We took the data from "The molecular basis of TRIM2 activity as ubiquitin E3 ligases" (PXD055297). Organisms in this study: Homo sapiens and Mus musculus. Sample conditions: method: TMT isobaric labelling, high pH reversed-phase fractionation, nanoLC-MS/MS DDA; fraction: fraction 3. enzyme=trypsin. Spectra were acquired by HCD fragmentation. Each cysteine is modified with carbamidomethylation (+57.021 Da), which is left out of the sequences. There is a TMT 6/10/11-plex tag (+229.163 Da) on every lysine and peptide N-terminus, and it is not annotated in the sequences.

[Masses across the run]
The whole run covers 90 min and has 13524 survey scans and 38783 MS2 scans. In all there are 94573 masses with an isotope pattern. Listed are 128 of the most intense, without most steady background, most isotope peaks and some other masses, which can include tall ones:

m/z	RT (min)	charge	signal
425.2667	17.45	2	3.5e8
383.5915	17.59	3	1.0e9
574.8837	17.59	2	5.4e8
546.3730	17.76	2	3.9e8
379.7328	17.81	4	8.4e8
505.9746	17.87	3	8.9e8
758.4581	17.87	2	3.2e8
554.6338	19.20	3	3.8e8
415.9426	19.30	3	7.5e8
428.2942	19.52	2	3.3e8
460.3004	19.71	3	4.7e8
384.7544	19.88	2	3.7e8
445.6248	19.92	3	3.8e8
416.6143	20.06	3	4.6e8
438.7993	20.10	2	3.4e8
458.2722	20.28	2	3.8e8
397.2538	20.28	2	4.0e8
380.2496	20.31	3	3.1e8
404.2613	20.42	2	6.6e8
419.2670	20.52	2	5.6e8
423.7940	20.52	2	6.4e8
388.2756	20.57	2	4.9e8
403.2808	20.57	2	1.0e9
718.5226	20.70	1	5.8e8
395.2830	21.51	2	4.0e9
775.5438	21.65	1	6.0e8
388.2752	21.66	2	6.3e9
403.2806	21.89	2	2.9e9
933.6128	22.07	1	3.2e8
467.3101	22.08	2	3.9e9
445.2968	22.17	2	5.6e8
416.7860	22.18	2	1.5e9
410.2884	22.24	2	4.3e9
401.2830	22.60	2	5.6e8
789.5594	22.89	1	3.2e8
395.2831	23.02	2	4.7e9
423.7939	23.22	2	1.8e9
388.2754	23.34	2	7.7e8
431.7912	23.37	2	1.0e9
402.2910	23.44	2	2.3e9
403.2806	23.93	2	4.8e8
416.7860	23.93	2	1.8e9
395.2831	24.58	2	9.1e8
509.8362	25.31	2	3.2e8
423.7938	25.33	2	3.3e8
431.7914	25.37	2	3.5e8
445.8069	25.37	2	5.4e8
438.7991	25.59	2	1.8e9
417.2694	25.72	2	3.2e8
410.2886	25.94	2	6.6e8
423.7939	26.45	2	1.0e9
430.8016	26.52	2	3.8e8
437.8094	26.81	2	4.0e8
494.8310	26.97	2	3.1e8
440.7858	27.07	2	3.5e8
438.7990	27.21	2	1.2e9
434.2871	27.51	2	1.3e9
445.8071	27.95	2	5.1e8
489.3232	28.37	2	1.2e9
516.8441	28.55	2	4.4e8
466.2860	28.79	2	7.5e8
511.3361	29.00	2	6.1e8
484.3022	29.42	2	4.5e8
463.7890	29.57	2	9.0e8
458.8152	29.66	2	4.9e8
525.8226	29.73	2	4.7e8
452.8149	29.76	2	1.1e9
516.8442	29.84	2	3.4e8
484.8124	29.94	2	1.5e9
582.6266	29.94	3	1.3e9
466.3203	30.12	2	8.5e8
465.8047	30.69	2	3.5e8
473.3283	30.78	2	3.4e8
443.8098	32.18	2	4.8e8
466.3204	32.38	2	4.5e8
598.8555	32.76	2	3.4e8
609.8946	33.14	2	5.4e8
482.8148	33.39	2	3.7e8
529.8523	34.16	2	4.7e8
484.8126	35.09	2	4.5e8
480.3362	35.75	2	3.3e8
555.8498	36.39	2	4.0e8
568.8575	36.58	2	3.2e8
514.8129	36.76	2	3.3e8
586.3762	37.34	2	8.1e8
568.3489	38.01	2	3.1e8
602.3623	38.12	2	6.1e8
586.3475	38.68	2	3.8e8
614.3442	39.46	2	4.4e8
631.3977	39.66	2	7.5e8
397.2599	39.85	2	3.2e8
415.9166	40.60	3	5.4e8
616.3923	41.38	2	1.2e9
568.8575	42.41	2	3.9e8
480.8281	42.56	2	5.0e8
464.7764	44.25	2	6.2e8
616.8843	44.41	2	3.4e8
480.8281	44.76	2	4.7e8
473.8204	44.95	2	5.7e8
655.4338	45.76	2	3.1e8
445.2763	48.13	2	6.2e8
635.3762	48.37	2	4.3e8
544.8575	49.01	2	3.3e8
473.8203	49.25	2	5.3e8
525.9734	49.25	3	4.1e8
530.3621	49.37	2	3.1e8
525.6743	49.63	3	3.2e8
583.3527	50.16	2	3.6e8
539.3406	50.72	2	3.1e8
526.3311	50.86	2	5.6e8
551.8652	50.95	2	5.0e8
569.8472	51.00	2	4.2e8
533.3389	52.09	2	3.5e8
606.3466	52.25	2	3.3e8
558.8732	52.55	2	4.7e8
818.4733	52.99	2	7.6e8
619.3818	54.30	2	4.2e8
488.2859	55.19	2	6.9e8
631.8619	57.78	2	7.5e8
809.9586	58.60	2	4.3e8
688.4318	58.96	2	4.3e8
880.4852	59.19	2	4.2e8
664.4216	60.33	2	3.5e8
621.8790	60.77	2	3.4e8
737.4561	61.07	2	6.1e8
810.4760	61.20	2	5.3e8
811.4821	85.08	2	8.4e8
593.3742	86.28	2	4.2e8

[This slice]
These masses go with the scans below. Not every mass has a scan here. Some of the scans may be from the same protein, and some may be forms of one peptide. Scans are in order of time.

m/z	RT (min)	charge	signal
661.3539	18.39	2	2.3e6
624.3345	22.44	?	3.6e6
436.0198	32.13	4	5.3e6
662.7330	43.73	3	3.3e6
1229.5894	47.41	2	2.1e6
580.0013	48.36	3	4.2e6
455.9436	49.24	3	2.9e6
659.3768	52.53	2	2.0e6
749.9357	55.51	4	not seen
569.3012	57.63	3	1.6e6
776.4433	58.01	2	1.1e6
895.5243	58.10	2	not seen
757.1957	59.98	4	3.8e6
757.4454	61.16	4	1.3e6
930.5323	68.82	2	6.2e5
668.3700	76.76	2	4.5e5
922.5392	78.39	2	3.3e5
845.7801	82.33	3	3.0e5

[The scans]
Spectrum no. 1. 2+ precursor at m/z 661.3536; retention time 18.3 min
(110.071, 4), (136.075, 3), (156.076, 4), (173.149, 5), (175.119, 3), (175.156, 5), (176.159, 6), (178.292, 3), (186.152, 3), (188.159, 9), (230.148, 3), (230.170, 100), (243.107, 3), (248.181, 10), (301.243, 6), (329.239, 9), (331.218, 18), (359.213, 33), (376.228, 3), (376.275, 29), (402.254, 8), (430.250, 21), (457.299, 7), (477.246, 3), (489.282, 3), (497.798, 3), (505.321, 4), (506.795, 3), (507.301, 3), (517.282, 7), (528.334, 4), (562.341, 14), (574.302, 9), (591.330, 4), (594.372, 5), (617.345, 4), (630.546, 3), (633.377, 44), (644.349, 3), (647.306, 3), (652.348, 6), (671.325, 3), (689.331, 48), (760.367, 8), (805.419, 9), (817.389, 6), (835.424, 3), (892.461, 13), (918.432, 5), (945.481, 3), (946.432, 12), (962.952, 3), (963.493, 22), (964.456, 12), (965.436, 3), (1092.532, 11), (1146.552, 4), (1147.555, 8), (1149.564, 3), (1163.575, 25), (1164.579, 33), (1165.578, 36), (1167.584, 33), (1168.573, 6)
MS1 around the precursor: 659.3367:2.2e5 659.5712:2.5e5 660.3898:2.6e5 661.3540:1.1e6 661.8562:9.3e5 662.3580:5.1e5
Interpreted peaks: {"376.275": "y1+ +K", "505.321": "y2+ +E", "562.341": "y3+ +G", "633.377": "y4+ +A", "805.419": "y6+ +GD", "892.461": "y7+ +S", "963.493": "y8+ +A", "359.213": "b1+ +E", "430.250": "b2+ +A", "517.282": "b3+ +S", "574.302": "b4+ +G", "689.331": "b5+ +D", "760.367": "b6+ +A", "817.389": "b7+ +G", "946.432": "b8+ +E", "945.481": "y8-H2O+", "671.325": "b5-H2O+", "331.218": "a1+", "402.254": "a2+", "489.282": "a3+", "918.432": "a8+", "652.348": "prec-H2O++", "230.170": "intact tag"}
Top candidate: EASGDAGEK
Confidence: 0.99
Next best: none

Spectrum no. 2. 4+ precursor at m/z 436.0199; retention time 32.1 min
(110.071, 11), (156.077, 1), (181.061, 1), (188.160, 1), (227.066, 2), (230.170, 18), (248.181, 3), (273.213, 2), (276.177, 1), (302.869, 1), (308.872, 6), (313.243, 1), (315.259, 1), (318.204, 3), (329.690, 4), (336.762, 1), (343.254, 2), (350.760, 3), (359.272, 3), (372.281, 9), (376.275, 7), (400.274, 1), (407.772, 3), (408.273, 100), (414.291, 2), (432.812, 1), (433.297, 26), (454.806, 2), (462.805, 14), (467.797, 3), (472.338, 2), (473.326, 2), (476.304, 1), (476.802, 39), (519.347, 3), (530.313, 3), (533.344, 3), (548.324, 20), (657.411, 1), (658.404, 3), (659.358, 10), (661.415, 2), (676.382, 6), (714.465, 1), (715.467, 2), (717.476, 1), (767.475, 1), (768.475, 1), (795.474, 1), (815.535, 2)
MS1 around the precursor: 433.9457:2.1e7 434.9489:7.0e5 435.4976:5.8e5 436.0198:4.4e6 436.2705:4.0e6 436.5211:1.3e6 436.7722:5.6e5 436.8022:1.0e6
Interpreted peaks: {"376.275": "y1+ +K", "433.297": "y2+ +G", "548.324": "y3+ +N[Deamidated]", "676.382": "y4+ +Q", "343.254": "b1+ +I", "350.760": "b2++ +K", "815.535": "b3+ +D", "408.273": "b3++", "476.802": "b4++ +H", "318.204": "b4+++", "533.344": "b5++ +L", "530.313": "y3-H2O+", "659.358": "y4-NH3+", "467.797": "b4-H2O++", "315.259": "a1+", "110.071": "imm. H", "230.170": "intact tag"}
Top candidate: IKDHLQN[Deamidated]GK
Confidence: 0.75
Next best: IKDHIQN[Deamidated]GK [0.25]

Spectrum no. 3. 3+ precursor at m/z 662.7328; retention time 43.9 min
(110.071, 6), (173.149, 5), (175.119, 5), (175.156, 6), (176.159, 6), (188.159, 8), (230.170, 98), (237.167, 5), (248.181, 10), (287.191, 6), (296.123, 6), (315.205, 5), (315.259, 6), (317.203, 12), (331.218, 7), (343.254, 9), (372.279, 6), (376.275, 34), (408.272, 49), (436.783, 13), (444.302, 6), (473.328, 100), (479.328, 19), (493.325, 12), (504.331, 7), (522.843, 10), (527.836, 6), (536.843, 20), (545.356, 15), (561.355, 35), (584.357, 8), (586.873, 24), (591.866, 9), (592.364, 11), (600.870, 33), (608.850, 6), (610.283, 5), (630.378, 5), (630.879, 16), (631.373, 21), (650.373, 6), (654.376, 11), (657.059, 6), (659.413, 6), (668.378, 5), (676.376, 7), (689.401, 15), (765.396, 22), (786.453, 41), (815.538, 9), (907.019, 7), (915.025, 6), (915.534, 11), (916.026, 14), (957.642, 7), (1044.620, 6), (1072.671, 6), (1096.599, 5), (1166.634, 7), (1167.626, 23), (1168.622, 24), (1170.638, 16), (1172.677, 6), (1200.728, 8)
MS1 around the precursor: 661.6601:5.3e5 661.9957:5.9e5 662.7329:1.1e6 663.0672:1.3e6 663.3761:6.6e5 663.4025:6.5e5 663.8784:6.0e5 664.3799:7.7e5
Interpreted peaks: {"376.275": "y1+ +K", "473.328": "y2+ +P", "237.167": "y2++", "689.401": "y4+ +SE", "786.453": "y5+ +P", "343.254": "b1+ +L", "815.538": "b3+ +KD", "408.272": "b3++", "436.783": "b4++ +G", "493.325": "b5++ +L", "1072.671": "b6+ +S", "536.843": "b6++", "1200.728": "b7+ +Q", "600.870": "b7++", "584.357": "y3-H2O+", "527.836": "b6-H2O++", "591.866": "b7-H2O++", "315.259": "a1+", "657.059": "prec-NH3+++", "230.170": "intact tag", "592.364": "b7-H2O++ isotope"}
Top candidate: LKDGLSQPSEPK
Confidence: 0.99
Next best: none

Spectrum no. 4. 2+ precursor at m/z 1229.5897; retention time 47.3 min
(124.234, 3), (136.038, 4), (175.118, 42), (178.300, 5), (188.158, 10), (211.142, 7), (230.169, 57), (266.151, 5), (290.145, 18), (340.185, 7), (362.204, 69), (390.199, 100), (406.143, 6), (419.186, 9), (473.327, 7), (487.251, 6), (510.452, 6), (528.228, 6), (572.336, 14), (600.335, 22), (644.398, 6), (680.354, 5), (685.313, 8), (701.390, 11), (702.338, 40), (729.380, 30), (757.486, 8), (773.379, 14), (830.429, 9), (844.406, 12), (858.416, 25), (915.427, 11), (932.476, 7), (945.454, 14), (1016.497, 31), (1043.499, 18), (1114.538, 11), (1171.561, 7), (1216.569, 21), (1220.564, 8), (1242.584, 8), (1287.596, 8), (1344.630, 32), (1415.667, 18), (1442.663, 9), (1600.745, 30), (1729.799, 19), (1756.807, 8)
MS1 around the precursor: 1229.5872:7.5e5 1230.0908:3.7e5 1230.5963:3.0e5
Interpreted peaks: {"175.118": "y1+ +R", "290.145": "y2+ +D", "419.186": "y3+ +E", "702.338": "y6+ +PSV", "773.379": "y7+ +A", "844.406": "y8+ +A", "945.454": "y9+ +T", "1016.497": "y10+ +A", "1216.569": "y12+ +AE", "1287.596": "y13+ +A", "1344.630": "y14+ +G", "1415.667": "y15+ +A", "1600.745": "y17+ +GQ", "1729.799": "y18+ +E", "390.199": "b1+ +C", "487.251": "b2+ +P", "600.335": "b3+ +L", "729.380": "b4+ +E", "858.416": "b5+ +E", "915.427": "b6+ +G", "1043.499": "b7+ +Q", "1114.538": "b8+ +A", "1171.561": "b9+ +G", "1242.584": "b10+ +A", "1442.663": "b12+ +AE", "1756.807": "b16+", "685.313": "y6-NH3+", "362.204": "a1+", "572.336": "a3+", "1220.564": "prec-H2O++", "211.142": "internal PL", "340.185": "internal PLE", "528.228": "internal PSVED", "230.169": "intact tag"}
Top candidate: CPLEEGQAGAAEATAAPSVEDR
Confidence: 0.99
Next best: none

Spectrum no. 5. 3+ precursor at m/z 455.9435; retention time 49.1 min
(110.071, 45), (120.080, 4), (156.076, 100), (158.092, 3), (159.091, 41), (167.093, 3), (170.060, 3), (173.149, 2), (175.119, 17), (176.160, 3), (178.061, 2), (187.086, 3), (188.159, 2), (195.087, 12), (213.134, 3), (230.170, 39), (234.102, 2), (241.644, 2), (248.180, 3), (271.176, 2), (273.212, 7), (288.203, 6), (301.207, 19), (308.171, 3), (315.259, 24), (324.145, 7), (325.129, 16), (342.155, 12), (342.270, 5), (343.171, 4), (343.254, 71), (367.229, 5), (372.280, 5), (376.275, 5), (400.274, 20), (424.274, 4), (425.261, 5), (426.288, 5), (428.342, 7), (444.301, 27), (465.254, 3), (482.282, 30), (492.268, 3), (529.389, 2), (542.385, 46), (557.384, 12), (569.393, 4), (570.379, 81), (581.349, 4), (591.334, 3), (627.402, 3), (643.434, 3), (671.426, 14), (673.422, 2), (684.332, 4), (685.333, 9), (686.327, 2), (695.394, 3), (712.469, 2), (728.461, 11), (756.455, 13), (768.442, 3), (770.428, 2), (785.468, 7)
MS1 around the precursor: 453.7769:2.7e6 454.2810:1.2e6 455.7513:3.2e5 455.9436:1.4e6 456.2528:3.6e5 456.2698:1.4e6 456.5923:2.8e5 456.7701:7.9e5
Interpreted peaks: {"175.119": "y1+ +R", "288.203": "y2+ +L", "425.261": "y3+ +H", "213.134": "y3++", "482.282": "y4+ +G", "241.644": "y4++", "581.349": "y5+ +V", "695.394": "y6+ +N", "343.254": "b1+ +I", "444.301": "b2+ +T", "557.384": "b3+ +L", "671.426": "b4+ +N", "785.468": "b5+ +N", "158.092": "y1-NH3+", "271.176": "y2-NH3+", "465.254": "y4-NH3+", "426.288": "b2-H2O+", "768.442": "b5-NH3+", "315.259": "a1+", "529.389": "a3+", "643.434": "a4+", "308.171": "internal GHL", "110.071": "imm. H", "230.170": "intact tag"}
Top candidate: ITLNNVGHLR
Confidence: 0.99
Next best: none

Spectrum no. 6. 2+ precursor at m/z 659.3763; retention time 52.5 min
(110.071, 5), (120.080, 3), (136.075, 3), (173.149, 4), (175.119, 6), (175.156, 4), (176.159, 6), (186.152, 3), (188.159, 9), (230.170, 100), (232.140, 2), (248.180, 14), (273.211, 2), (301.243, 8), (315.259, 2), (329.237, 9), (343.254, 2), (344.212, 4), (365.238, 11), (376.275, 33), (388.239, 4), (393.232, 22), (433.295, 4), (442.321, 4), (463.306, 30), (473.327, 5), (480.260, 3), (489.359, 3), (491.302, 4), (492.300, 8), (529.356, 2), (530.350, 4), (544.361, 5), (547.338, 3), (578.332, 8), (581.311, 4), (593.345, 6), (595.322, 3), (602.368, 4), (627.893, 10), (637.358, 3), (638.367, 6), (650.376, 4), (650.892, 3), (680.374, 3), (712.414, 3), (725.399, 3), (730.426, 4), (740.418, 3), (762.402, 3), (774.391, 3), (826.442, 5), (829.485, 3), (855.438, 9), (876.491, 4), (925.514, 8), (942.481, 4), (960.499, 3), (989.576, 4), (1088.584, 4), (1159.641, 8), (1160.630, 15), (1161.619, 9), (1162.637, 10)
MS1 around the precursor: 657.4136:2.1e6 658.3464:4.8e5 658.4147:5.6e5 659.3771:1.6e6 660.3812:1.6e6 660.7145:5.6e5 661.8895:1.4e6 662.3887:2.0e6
Interpreted peaks: {"376.275": "y1+ +K", "463.306": "y2+ +S", "578.332": "y3+ +N[Deamidated]", "725.399": "y4+ +F", "826.442": "y5+ +T", "925.514": "y6+ +V", "393.232": "b1+ +Y", "492.300": "b2+ +V", "593.345": "b3+ +T", "740.418": "b4+ +F", "855.438": "b5+ +N[Deamidated]", "942.481": "b6+ +S", "365.238": "a1+", "650.376": "prec-H2O++", "120.080": "imm. F", "136.075": "imm. Y", "230.170": "intact tag"}
Top candidate: YVTFN[Deamidated]SK
Confidence: 0.99
Next best: none

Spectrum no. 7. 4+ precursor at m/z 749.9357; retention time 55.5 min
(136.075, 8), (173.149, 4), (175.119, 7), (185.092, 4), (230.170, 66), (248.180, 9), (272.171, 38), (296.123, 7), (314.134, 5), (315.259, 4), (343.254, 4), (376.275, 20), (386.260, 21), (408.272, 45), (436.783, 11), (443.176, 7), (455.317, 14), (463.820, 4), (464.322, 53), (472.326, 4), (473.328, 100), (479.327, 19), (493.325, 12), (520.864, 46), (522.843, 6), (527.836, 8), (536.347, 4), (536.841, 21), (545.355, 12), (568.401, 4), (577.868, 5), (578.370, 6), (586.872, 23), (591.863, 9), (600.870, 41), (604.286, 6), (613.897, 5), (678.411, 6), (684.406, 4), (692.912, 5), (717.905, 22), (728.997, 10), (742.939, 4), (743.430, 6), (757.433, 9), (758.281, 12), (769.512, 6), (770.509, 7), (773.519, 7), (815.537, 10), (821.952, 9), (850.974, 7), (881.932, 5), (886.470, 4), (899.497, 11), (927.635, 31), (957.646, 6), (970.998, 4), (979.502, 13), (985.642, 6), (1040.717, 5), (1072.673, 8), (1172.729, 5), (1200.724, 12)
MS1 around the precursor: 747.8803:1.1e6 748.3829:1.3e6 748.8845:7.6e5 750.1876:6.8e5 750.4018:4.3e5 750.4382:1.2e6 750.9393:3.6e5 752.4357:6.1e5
Interpreted peaks: {"376.275": "y1+ +K", "473.328": "y2+ +P", "927.635": "y4+ +PK", "464.322": "y4++", "1040.717": "y5+ +I", "520.864": "y5++", "578.370": "y6++ +D", "613.897": "y7++ +A", "678.411": "y8++ +E", "742.939": "y9++ +E", "850.974": "y11++ +SE", "899.497": "y12++ +P", "343.254": "b1+ +L", "536.347": "b6++", "455.317": "y2-H2O+", "527.836": "b6-NH3++", "591.863": "b7-NH3++", "315.259": "a1+", "296.123": "internal PSE-H2O", "314.134": "internal PSE", "443.176": "internal PSEE", "568.401": "internal IPK", "230.170": "intact tag"}
Top candidate: LKNGLSQPSEEEADIPKPK
Confidence: 0.90
Next best: none

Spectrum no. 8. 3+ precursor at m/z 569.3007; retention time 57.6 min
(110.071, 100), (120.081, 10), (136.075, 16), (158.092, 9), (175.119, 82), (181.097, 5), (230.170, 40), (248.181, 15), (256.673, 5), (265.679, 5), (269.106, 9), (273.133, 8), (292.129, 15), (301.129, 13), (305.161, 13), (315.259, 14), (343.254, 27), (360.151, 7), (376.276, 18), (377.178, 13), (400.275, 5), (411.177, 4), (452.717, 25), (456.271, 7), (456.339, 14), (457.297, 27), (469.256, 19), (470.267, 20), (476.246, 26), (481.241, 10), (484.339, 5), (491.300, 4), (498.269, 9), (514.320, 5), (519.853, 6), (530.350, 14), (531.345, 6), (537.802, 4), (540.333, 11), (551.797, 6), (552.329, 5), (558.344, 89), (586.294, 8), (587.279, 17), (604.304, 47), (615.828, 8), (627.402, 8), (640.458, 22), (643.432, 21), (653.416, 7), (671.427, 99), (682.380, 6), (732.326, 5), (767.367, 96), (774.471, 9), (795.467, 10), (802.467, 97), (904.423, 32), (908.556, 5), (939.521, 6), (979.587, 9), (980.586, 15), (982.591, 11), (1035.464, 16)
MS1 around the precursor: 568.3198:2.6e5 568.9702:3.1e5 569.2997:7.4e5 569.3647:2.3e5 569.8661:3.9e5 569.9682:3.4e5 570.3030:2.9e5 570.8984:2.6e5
Interpreted peaks: {"175.119": "y1+ +R", "377.178": "y3+ +SD", "476.246": "y4+ +V", "604.304": "y5+ +Q", "767.367": "y6+ +Y", "904.423": "y7+ +H", "452.717": "y7++", "1035.464": "y8+ +M", "343.254": "b1+ +L", "457.297": "b2+ +N", "558.344": "b3+ +T", "671.427": "b4+ +L", "802.467": "b5+ +M", "939.521": "b6+ +H", "470.267": "b6++", "551.797": "b7++ +Y", "615.828": "b8++ +Q", "158.092": "y1-NH3+", "360.151": "y3-NH3+", "586.294": "y5-H2O+", "587.279": "y5-NH3+", "540.333": "b3-H2O+", "653.416": "b4-H2O+", "315.259": "a1+", "530.350": "a3+", "643.432": "a4+", "774.471": "a5+", "269.106": "internal MH", "273.133": "internal HY-CO", "292.129": "internal YQ", "301.129": "internal HY", "110.071": "imm. H", "136.075": "imm. Y", "230.170": "intact tag"}
Top candidate: LNTLMHYQVSDR
Confidence: 0.99
Next best: none

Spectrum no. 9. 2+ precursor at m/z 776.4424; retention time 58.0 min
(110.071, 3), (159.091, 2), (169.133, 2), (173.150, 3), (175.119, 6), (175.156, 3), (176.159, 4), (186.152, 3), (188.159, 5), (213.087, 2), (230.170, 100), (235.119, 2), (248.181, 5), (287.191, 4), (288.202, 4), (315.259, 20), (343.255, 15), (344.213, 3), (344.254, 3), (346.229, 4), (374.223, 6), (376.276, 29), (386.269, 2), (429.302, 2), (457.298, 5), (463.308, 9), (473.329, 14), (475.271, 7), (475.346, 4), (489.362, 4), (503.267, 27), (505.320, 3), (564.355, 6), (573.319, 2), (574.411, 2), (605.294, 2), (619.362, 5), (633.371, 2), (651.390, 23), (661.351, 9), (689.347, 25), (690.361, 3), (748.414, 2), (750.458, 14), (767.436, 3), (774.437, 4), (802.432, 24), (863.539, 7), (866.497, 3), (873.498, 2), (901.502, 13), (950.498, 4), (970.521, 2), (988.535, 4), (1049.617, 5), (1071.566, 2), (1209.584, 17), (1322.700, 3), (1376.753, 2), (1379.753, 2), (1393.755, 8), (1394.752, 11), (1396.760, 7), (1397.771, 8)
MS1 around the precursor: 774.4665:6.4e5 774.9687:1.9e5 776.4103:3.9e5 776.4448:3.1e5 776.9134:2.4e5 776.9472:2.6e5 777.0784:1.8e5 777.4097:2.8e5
Interpreted peaks: {"376.276": "y1+ +K", "463.308": "y2+ +S", "564.355": "y3+ +T", "651.390": "y4+ +S", "750.458": "y5+ +V", "863.539": "y6+ +L", "1049.617": "y7+ +W", "287.191": "b1+ +G", "374.223": "b2+ +S", "503.267": "b3+ +E", "689.347": "b4+ +W", "802.432": "b5+ +L", "901.502": "b6+ +V", "988.535": "b7+ +S", "633.371": "y4-H2O+", "970.521": "b7-H2O+", "1071.566": "b8-H2O+", "346.229": "a2+", "475.271": "a3+", "661.351": "a4+", "774.437": "a5+", "873.498": "a6+", "767.436": "prec-H2O++", "159.091": "imm. W", "230.170": "intact tag"}
Top candidate: GSEWLVSTSK
Confidence: 0.99
Next best: none

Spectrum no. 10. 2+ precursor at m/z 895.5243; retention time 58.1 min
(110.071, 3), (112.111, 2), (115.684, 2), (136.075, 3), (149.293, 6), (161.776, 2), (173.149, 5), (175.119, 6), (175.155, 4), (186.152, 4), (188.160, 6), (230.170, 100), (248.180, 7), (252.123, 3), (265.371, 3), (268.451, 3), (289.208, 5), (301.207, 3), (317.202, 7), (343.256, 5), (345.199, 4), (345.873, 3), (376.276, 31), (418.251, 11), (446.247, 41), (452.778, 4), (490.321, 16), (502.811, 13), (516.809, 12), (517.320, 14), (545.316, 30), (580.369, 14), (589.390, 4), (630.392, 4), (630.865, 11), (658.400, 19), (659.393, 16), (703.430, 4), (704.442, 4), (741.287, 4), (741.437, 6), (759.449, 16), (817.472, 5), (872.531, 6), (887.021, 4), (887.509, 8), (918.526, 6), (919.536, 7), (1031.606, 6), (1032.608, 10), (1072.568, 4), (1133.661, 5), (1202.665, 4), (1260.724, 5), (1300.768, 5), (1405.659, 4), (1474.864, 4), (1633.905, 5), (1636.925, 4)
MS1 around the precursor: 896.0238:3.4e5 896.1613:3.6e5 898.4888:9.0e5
Interpreted peaks: {"376.276": "y1+ +K", "490.321": "y2+ +N", "589.390": "y3+ +V", "703.430": "y4+ +N", "817.472": "y5+ +N", "918.526": "y6+ +T", "1031.606": "y7+ +L", "317.202": "b1+ +S", "446.247": "b2+ +E", "545.316": "b3+ +V", "658.400": "b4+ +L", "759.449": "b5+ +T", "872.531": "b6+ +L", "741.437": "b5-H2O+", "289.208": "a1+", "418.251": "a2+", "517.320": "a3+", "887.021": "prec-NH3++", "230.170": "intact tag", "919.536": "y6+ isotope"}
Top candidate: SEVLTLTNNVNK
Confidence: 0.99
Next best: none

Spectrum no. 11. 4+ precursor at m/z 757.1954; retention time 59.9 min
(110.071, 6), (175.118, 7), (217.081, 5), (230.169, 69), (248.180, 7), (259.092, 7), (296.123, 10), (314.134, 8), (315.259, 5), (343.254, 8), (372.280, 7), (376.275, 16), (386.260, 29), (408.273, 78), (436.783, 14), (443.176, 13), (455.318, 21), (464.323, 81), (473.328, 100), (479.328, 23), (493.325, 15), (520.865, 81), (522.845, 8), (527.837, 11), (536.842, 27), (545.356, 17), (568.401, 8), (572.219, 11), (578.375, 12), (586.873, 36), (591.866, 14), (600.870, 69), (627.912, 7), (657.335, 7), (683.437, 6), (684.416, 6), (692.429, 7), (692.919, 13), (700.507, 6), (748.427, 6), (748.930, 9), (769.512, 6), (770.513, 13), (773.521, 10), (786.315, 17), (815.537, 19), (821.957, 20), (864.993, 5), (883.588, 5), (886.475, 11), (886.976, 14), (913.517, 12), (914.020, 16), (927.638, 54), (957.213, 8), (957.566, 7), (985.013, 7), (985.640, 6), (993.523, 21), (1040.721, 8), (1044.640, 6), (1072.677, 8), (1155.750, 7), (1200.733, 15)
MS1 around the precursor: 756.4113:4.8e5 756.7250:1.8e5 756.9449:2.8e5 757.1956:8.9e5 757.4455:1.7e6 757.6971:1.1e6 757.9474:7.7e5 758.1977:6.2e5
Interpreted peaks: {"376.275": "y1+ +K", "473.328": "y2+ +P", "927.638": "y4+ +PK", "464.323": "y4++", "1040.721": "y5+ +I", "520.865": "y5++", "1155.750": "y6+ +D", "578.375": "y6++", "627.912": "y7++ +V", "692.429": "y8++ +E", "864.993": "y11++ +SEE", "913.517": "y12++ +P", "343.254": "b1+ +L", "700.507": "b2+ +K", "815.537": "b3+ +N[Deamidated]", "408.273": "b3++", "436.783": "b4++ +G", "985.640": "b5+ +L", "493.325": "b5++", "1072.677": "b6+ +S", "536.842": "b6++", "1200.733": "b7+ +Q", "600.870": "b7++", "692.919": "b9++ +PS", "821.957": "b11++ +EE", "886.475": "b12++ +E", "993.523": "b14++ +VD", "455.318": "y2-H2O+", "527.837": "b6-H2O++", "591.866": "b7-H2O++", "748.427": "b10-H2O++", "985.013": "b14-NH3++", "315.259": "a1+", "217.081": "internal SE", "259.092": "internal EE", "296.123": "internal PSE-H2O", "314.134": "internal PSE", "443.176": "internal PSEE", "568.401": "internal IPK", "572.219": "internal PSEEE", "230.169": "intact tag", "748.930": "b10-H2O++ isotope", "886.976": "b12++ isotope", "914.020": "y12++ isotope"}
Top candidate: LKN[Deamidated]GLSQPSEEEVDIPKPK
Confidence: 0.99
Next best: none

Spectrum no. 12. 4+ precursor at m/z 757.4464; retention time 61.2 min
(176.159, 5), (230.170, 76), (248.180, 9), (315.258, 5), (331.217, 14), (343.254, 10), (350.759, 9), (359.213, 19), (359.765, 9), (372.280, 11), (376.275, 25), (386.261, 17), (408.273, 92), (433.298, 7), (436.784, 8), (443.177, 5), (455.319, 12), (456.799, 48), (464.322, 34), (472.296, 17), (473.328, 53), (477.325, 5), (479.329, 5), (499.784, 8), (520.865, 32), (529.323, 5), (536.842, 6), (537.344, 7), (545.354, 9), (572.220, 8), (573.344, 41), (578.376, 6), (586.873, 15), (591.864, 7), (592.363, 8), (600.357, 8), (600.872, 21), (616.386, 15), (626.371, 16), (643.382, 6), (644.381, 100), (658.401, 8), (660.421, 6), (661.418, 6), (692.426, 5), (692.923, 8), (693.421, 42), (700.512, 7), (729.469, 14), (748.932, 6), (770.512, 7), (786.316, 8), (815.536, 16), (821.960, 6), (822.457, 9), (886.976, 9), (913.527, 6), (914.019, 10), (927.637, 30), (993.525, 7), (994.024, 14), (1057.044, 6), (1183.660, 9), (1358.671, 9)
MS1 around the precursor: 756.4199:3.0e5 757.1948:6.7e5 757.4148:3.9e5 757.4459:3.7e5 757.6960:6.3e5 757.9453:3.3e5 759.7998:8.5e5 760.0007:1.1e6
Interpreted peaks: {"376.275": "y1+ +K", "473.328": "y2+ +P", "927.637": "y4+ +PK", "464.322": "y4++", "520.865": "y5++ +I", "578.376": "y6++ +D", "913.527": "y12++", "343.254": "b1+ +L", "700.512": "b2+ +K", "350.759": "b2++", "815.536": "b3+ +N[Deamidated]", "408.273": "b3++", "436.784": "b4++ +G", "536.842": "b6++ +LS", "600.872": "b7++ +Q", "821.960": "b11++", "993.525": "b14++ +EVD", "455.319": "y2-H2O+", "591.864": "b7-H2O++", "592.363": "b7-NH3++", "315.258": "a1+", "443.177": "internal PSEE", "572.220": "internal PSEEE", "230.170": "intact tag", "537.344": "b6++ isotope", "822.457": "b11++ isotope", "994.024": "b14++ isotope"}
Top candidate: LKN[Deamidated]GLSQPSEEEVDIPKPK isolated at M+1
Confidence: 0.90
Next best: none

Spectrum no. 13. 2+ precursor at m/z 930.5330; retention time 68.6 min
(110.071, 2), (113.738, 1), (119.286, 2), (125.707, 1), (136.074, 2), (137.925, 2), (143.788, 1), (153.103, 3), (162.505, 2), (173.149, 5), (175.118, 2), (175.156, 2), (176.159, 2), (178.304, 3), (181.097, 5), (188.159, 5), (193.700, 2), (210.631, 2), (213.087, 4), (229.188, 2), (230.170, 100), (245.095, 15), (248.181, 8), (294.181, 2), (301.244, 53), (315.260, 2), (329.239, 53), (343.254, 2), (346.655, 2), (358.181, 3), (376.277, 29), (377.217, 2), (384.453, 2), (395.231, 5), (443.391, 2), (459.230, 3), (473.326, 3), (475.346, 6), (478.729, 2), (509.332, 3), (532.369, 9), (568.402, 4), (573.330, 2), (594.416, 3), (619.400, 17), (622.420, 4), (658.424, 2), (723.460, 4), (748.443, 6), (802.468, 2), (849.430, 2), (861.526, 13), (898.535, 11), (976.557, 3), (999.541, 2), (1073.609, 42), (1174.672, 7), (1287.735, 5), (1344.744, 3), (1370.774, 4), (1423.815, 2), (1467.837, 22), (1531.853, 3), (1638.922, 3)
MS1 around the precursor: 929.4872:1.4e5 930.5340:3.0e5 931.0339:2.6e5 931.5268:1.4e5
Interpreted peaks: {"376.277": "y1+ +K", "475.346": "y2+ +V", "532.369": "y3+ +G", "619.400": "y4+ +S", "748.443": "y5+ +E", "861.526": "y6+ +L", "976.557": "y7+ +D", "1073.609": "y8+ +P", "1287.735": "y10+ +IT", "329.239": "b1+ +V", "573.330": "b3+ +PM[Oxidation]", "999.541": "b7+", "1370.774": "y11-CH4SO+", "1467.837": "y12-CH4SO+", "509.332": "b3-CH4SO+", "723.460": "b5-CH4SO+", "301.244": "a1+", "898.535": "prec-CH4SO++", "213.087": "internal PD", "245.095": "internal PM[Oxidation]", "358.181": "internal PM[Oxidation]I", "459.230": "internal PM[Oxidation]IT", "230.170": "intact tag"}
Top candidate: VPM[Oxidation]ITPDLESGVK
Confidence: 0.99
Next best: none

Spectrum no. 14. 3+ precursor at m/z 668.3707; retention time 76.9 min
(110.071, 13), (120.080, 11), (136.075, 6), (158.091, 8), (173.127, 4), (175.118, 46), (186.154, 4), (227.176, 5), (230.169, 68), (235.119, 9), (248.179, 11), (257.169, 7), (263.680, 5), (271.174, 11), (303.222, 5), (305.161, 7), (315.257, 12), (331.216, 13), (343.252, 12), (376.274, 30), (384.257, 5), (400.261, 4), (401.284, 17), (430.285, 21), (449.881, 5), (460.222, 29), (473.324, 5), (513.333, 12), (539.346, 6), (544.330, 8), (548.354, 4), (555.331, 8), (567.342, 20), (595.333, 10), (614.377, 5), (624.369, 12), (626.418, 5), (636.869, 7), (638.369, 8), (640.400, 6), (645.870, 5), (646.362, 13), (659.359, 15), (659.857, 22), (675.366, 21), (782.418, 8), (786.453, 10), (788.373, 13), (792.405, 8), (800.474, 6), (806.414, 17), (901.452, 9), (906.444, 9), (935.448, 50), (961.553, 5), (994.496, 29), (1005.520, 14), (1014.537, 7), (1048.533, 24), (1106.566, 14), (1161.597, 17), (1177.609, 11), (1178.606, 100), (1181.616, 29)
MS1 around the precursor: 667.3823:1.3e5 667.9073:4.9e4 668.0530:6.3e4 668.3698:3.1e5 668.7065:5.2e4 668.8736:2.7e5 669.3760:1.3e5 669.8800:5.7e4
Interpreted peaks: no assignments
Top candidate: no peptide assigned

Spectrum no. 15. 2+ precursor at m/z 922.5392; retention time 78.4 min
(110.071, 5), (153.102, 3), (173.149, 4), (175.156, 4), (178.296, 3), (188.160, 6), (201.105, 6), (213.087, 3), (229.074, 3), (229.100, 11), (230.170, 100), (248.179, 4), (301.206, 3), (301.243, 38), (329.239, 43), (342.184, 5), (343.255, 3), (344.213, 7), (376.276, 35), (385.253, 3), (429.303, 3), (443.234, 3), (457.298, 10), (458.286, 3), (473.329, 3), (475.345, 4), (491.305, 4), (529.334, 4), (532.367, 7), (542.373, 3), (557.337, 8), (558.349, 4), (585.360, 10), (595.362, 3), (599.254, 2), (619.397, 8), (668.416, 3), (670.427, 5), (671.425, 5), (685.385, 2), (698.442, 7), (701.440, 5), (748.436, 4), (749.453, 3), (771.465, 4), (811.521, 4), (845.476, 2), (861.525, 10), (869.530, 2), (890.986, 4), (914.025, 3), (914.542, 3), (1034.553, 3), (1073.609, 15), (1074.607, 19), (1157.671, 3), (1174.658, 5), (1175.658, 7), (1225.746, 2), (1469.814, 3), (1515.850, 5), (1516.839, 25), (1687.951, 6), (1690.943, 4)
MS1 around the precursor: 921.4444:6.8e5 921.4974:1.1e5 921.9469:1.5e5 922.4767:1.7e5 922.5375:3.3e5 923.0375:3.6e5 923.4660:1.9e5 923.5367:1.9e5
Compared with scan 13, the neutral mass is about 15.99 Da lighter. Recurring here: that scan's b1+, y1+, y2+, y3+, y4+, y5+, y6+ and y8+. Shifted by that mass: scan 13's b3+ to 557.337.
Interpreted peaks: {"376.276": "y1+ +K", "475.345": "y2+ +V", "532.367": "y3+ +G", "619.397": "y4+ +S", "748.436": "y5+ +E", "861.525": "y6+ +L", "1073.609": "y8+ +PD", "1174.658": "y9+ +T", "1515.850": "y12+ +PMI", "329.239": "b1+ +V", "557.337": "b3+ +PM", "670.427": "b4+ +I", "771.465": "b5+ +T", "301.243": "a1+", "529.334": "a3+", "914.025": "prec-NH3++", "342.184": "internal PMI", "443.234": "internal PMIT", "230.170": "intact tag", "1074.607": "y8+ isotope", "1175.658": "y9+ isotope"}
Top candidate: VPMITPDLESGVK
Confidence: 0.90
Next best: none

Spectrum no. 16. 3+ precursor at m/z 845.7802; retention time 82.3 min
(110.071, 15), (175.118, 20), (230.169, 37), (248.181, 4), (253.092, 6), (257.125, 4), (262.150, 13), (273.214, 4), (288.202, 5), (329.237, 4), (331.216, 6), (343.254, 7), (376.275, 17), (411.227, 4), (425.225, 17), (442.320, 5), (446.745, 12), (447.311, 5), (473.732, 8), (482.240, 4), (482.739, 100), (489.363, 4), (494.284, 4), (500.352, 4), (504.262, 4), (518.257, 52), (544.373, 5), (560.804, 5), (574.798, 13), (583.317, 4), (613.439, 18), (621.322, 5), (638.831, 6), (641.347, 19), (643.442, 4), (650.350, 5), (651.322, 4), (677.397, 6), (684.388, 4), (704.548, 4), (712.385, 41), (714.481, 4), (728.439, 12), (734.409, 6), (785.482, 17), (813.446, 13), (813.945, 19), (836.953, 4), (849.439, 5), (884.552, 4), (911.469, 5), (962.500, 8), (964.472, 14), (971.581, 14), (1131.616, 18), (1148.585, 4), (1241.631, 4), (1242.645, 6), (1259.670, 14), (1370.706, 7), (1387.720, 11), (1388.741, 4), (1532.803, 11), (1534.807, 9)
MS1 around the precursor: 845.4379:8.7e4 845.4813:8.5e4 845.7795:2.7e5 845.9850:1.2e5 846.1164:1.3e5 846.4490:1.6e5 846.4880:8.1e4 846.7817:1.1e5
Interpreted peaks: {"175.118": "y1+ +R", "288.202": "y2+ +L", "500.352": "y4+ +VL", "613.439": "y5+ +I", "785.482": "y7+ +GD", "884.552": "y8+ +V", "971.581": "y9+ +S", "1131.616": "y10+ +C", "1259.670": "y11+ +Q", "1387.720": "y12+ +Q", "331.216": "b1+ +T", "494.284": "b2+ +Y", "641.347": "b3+ +F", "712.385": "b4+ +A", "849.439": "b5+ +H", "425.225": "b5++", "964.472": "b6+ +D", "482.739": "b6++", "518.257": "b7++ +A", "1148.585": "b8+ +L", "574.798": "b8++", "638.831": "b9++ +Q", "1242.645": "y11-NH3+", "1370.706": "y12-NH3+", "473.732": "b6-H2O++", "684.388": "a4+", "253.092": "internal HD", "257.125": "internal QQ", "110.071": "imm. H", "230.169": "intact tag"}
Top candidate: TYFAHDALQQCSVGDIVLLR
Confidence: 0.99
Next best: none

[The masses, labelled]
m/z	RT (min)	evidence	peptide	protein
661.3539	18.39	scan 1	EASGDAGEK	Ddx21
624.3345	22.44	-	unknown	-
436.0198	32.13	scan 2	IKDHLQN[Deamidated]GK (I or L uncertain)	Ddx21
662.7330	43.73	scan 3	LKDGLSQPSEPK	Ddx21
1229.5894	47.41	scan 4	CPLEEGQAGAAEATAAPSVEDR	Gpsm1
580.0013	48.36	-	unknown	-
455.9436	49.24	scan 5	ITLNNVGHLR	Gpsm1
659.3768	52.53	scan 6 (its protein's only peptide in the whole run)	YVTFN[Deamidated]SK	Slc38a1 (rests on one peptide)
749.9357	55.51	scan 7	LKNGLSQPSEEEADIPKPK	Ddx21
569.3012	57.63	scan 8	LNTLMHYQVSDR	Plxna2
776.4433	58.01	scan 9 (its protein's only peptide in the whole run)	GSEWLVSTSK	Ears2 (rests on one peptide)
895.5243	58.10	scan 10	SEVLTLTNNVNK	Plxna2
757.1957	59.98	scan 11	LKN[Deamidated]GLSQPSEEEVDIPKPK	Ddx21
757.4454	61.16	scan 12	LKN[Deamidated]GLSQPSEEEVDIPKPK isolated at M+1	Ddx21
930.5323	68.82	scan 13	VPM[Oxidation]ITPDLESGVK	Plxna2
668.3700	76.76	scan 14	unknown	-
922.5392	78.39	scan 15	VPMITPDLESGVK	Plxna2
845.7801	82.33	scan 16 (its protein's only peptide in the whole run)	TYFAHDALQQCSVGDIVLLR	Mrps17 (rests on one peptide)

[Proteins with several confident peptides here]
- Scans 1, 2, 3, 7, 11 and 12: 5 peptides of Nucleolar RNA helicase 2 (Ddx21, Q9JIK5). These scans cover residues 147-165, 184-202, 209-217, 221-232 and 391-399 of its 851 residues.
- Scans 4 and 5: 2 peptides of G-protein-signaling modulator 1 (Gpsm1, Q6IR34). These scans cover residues 513-534 and 576-585 of its 673 residues.
- Scans 8, 10, 13 and 15: 3 peptides of Plexin-A2 (Plxna2, P70207). These scans cover residues 104-115, 1581-1592 and 1638-1650 of its 1894 residues.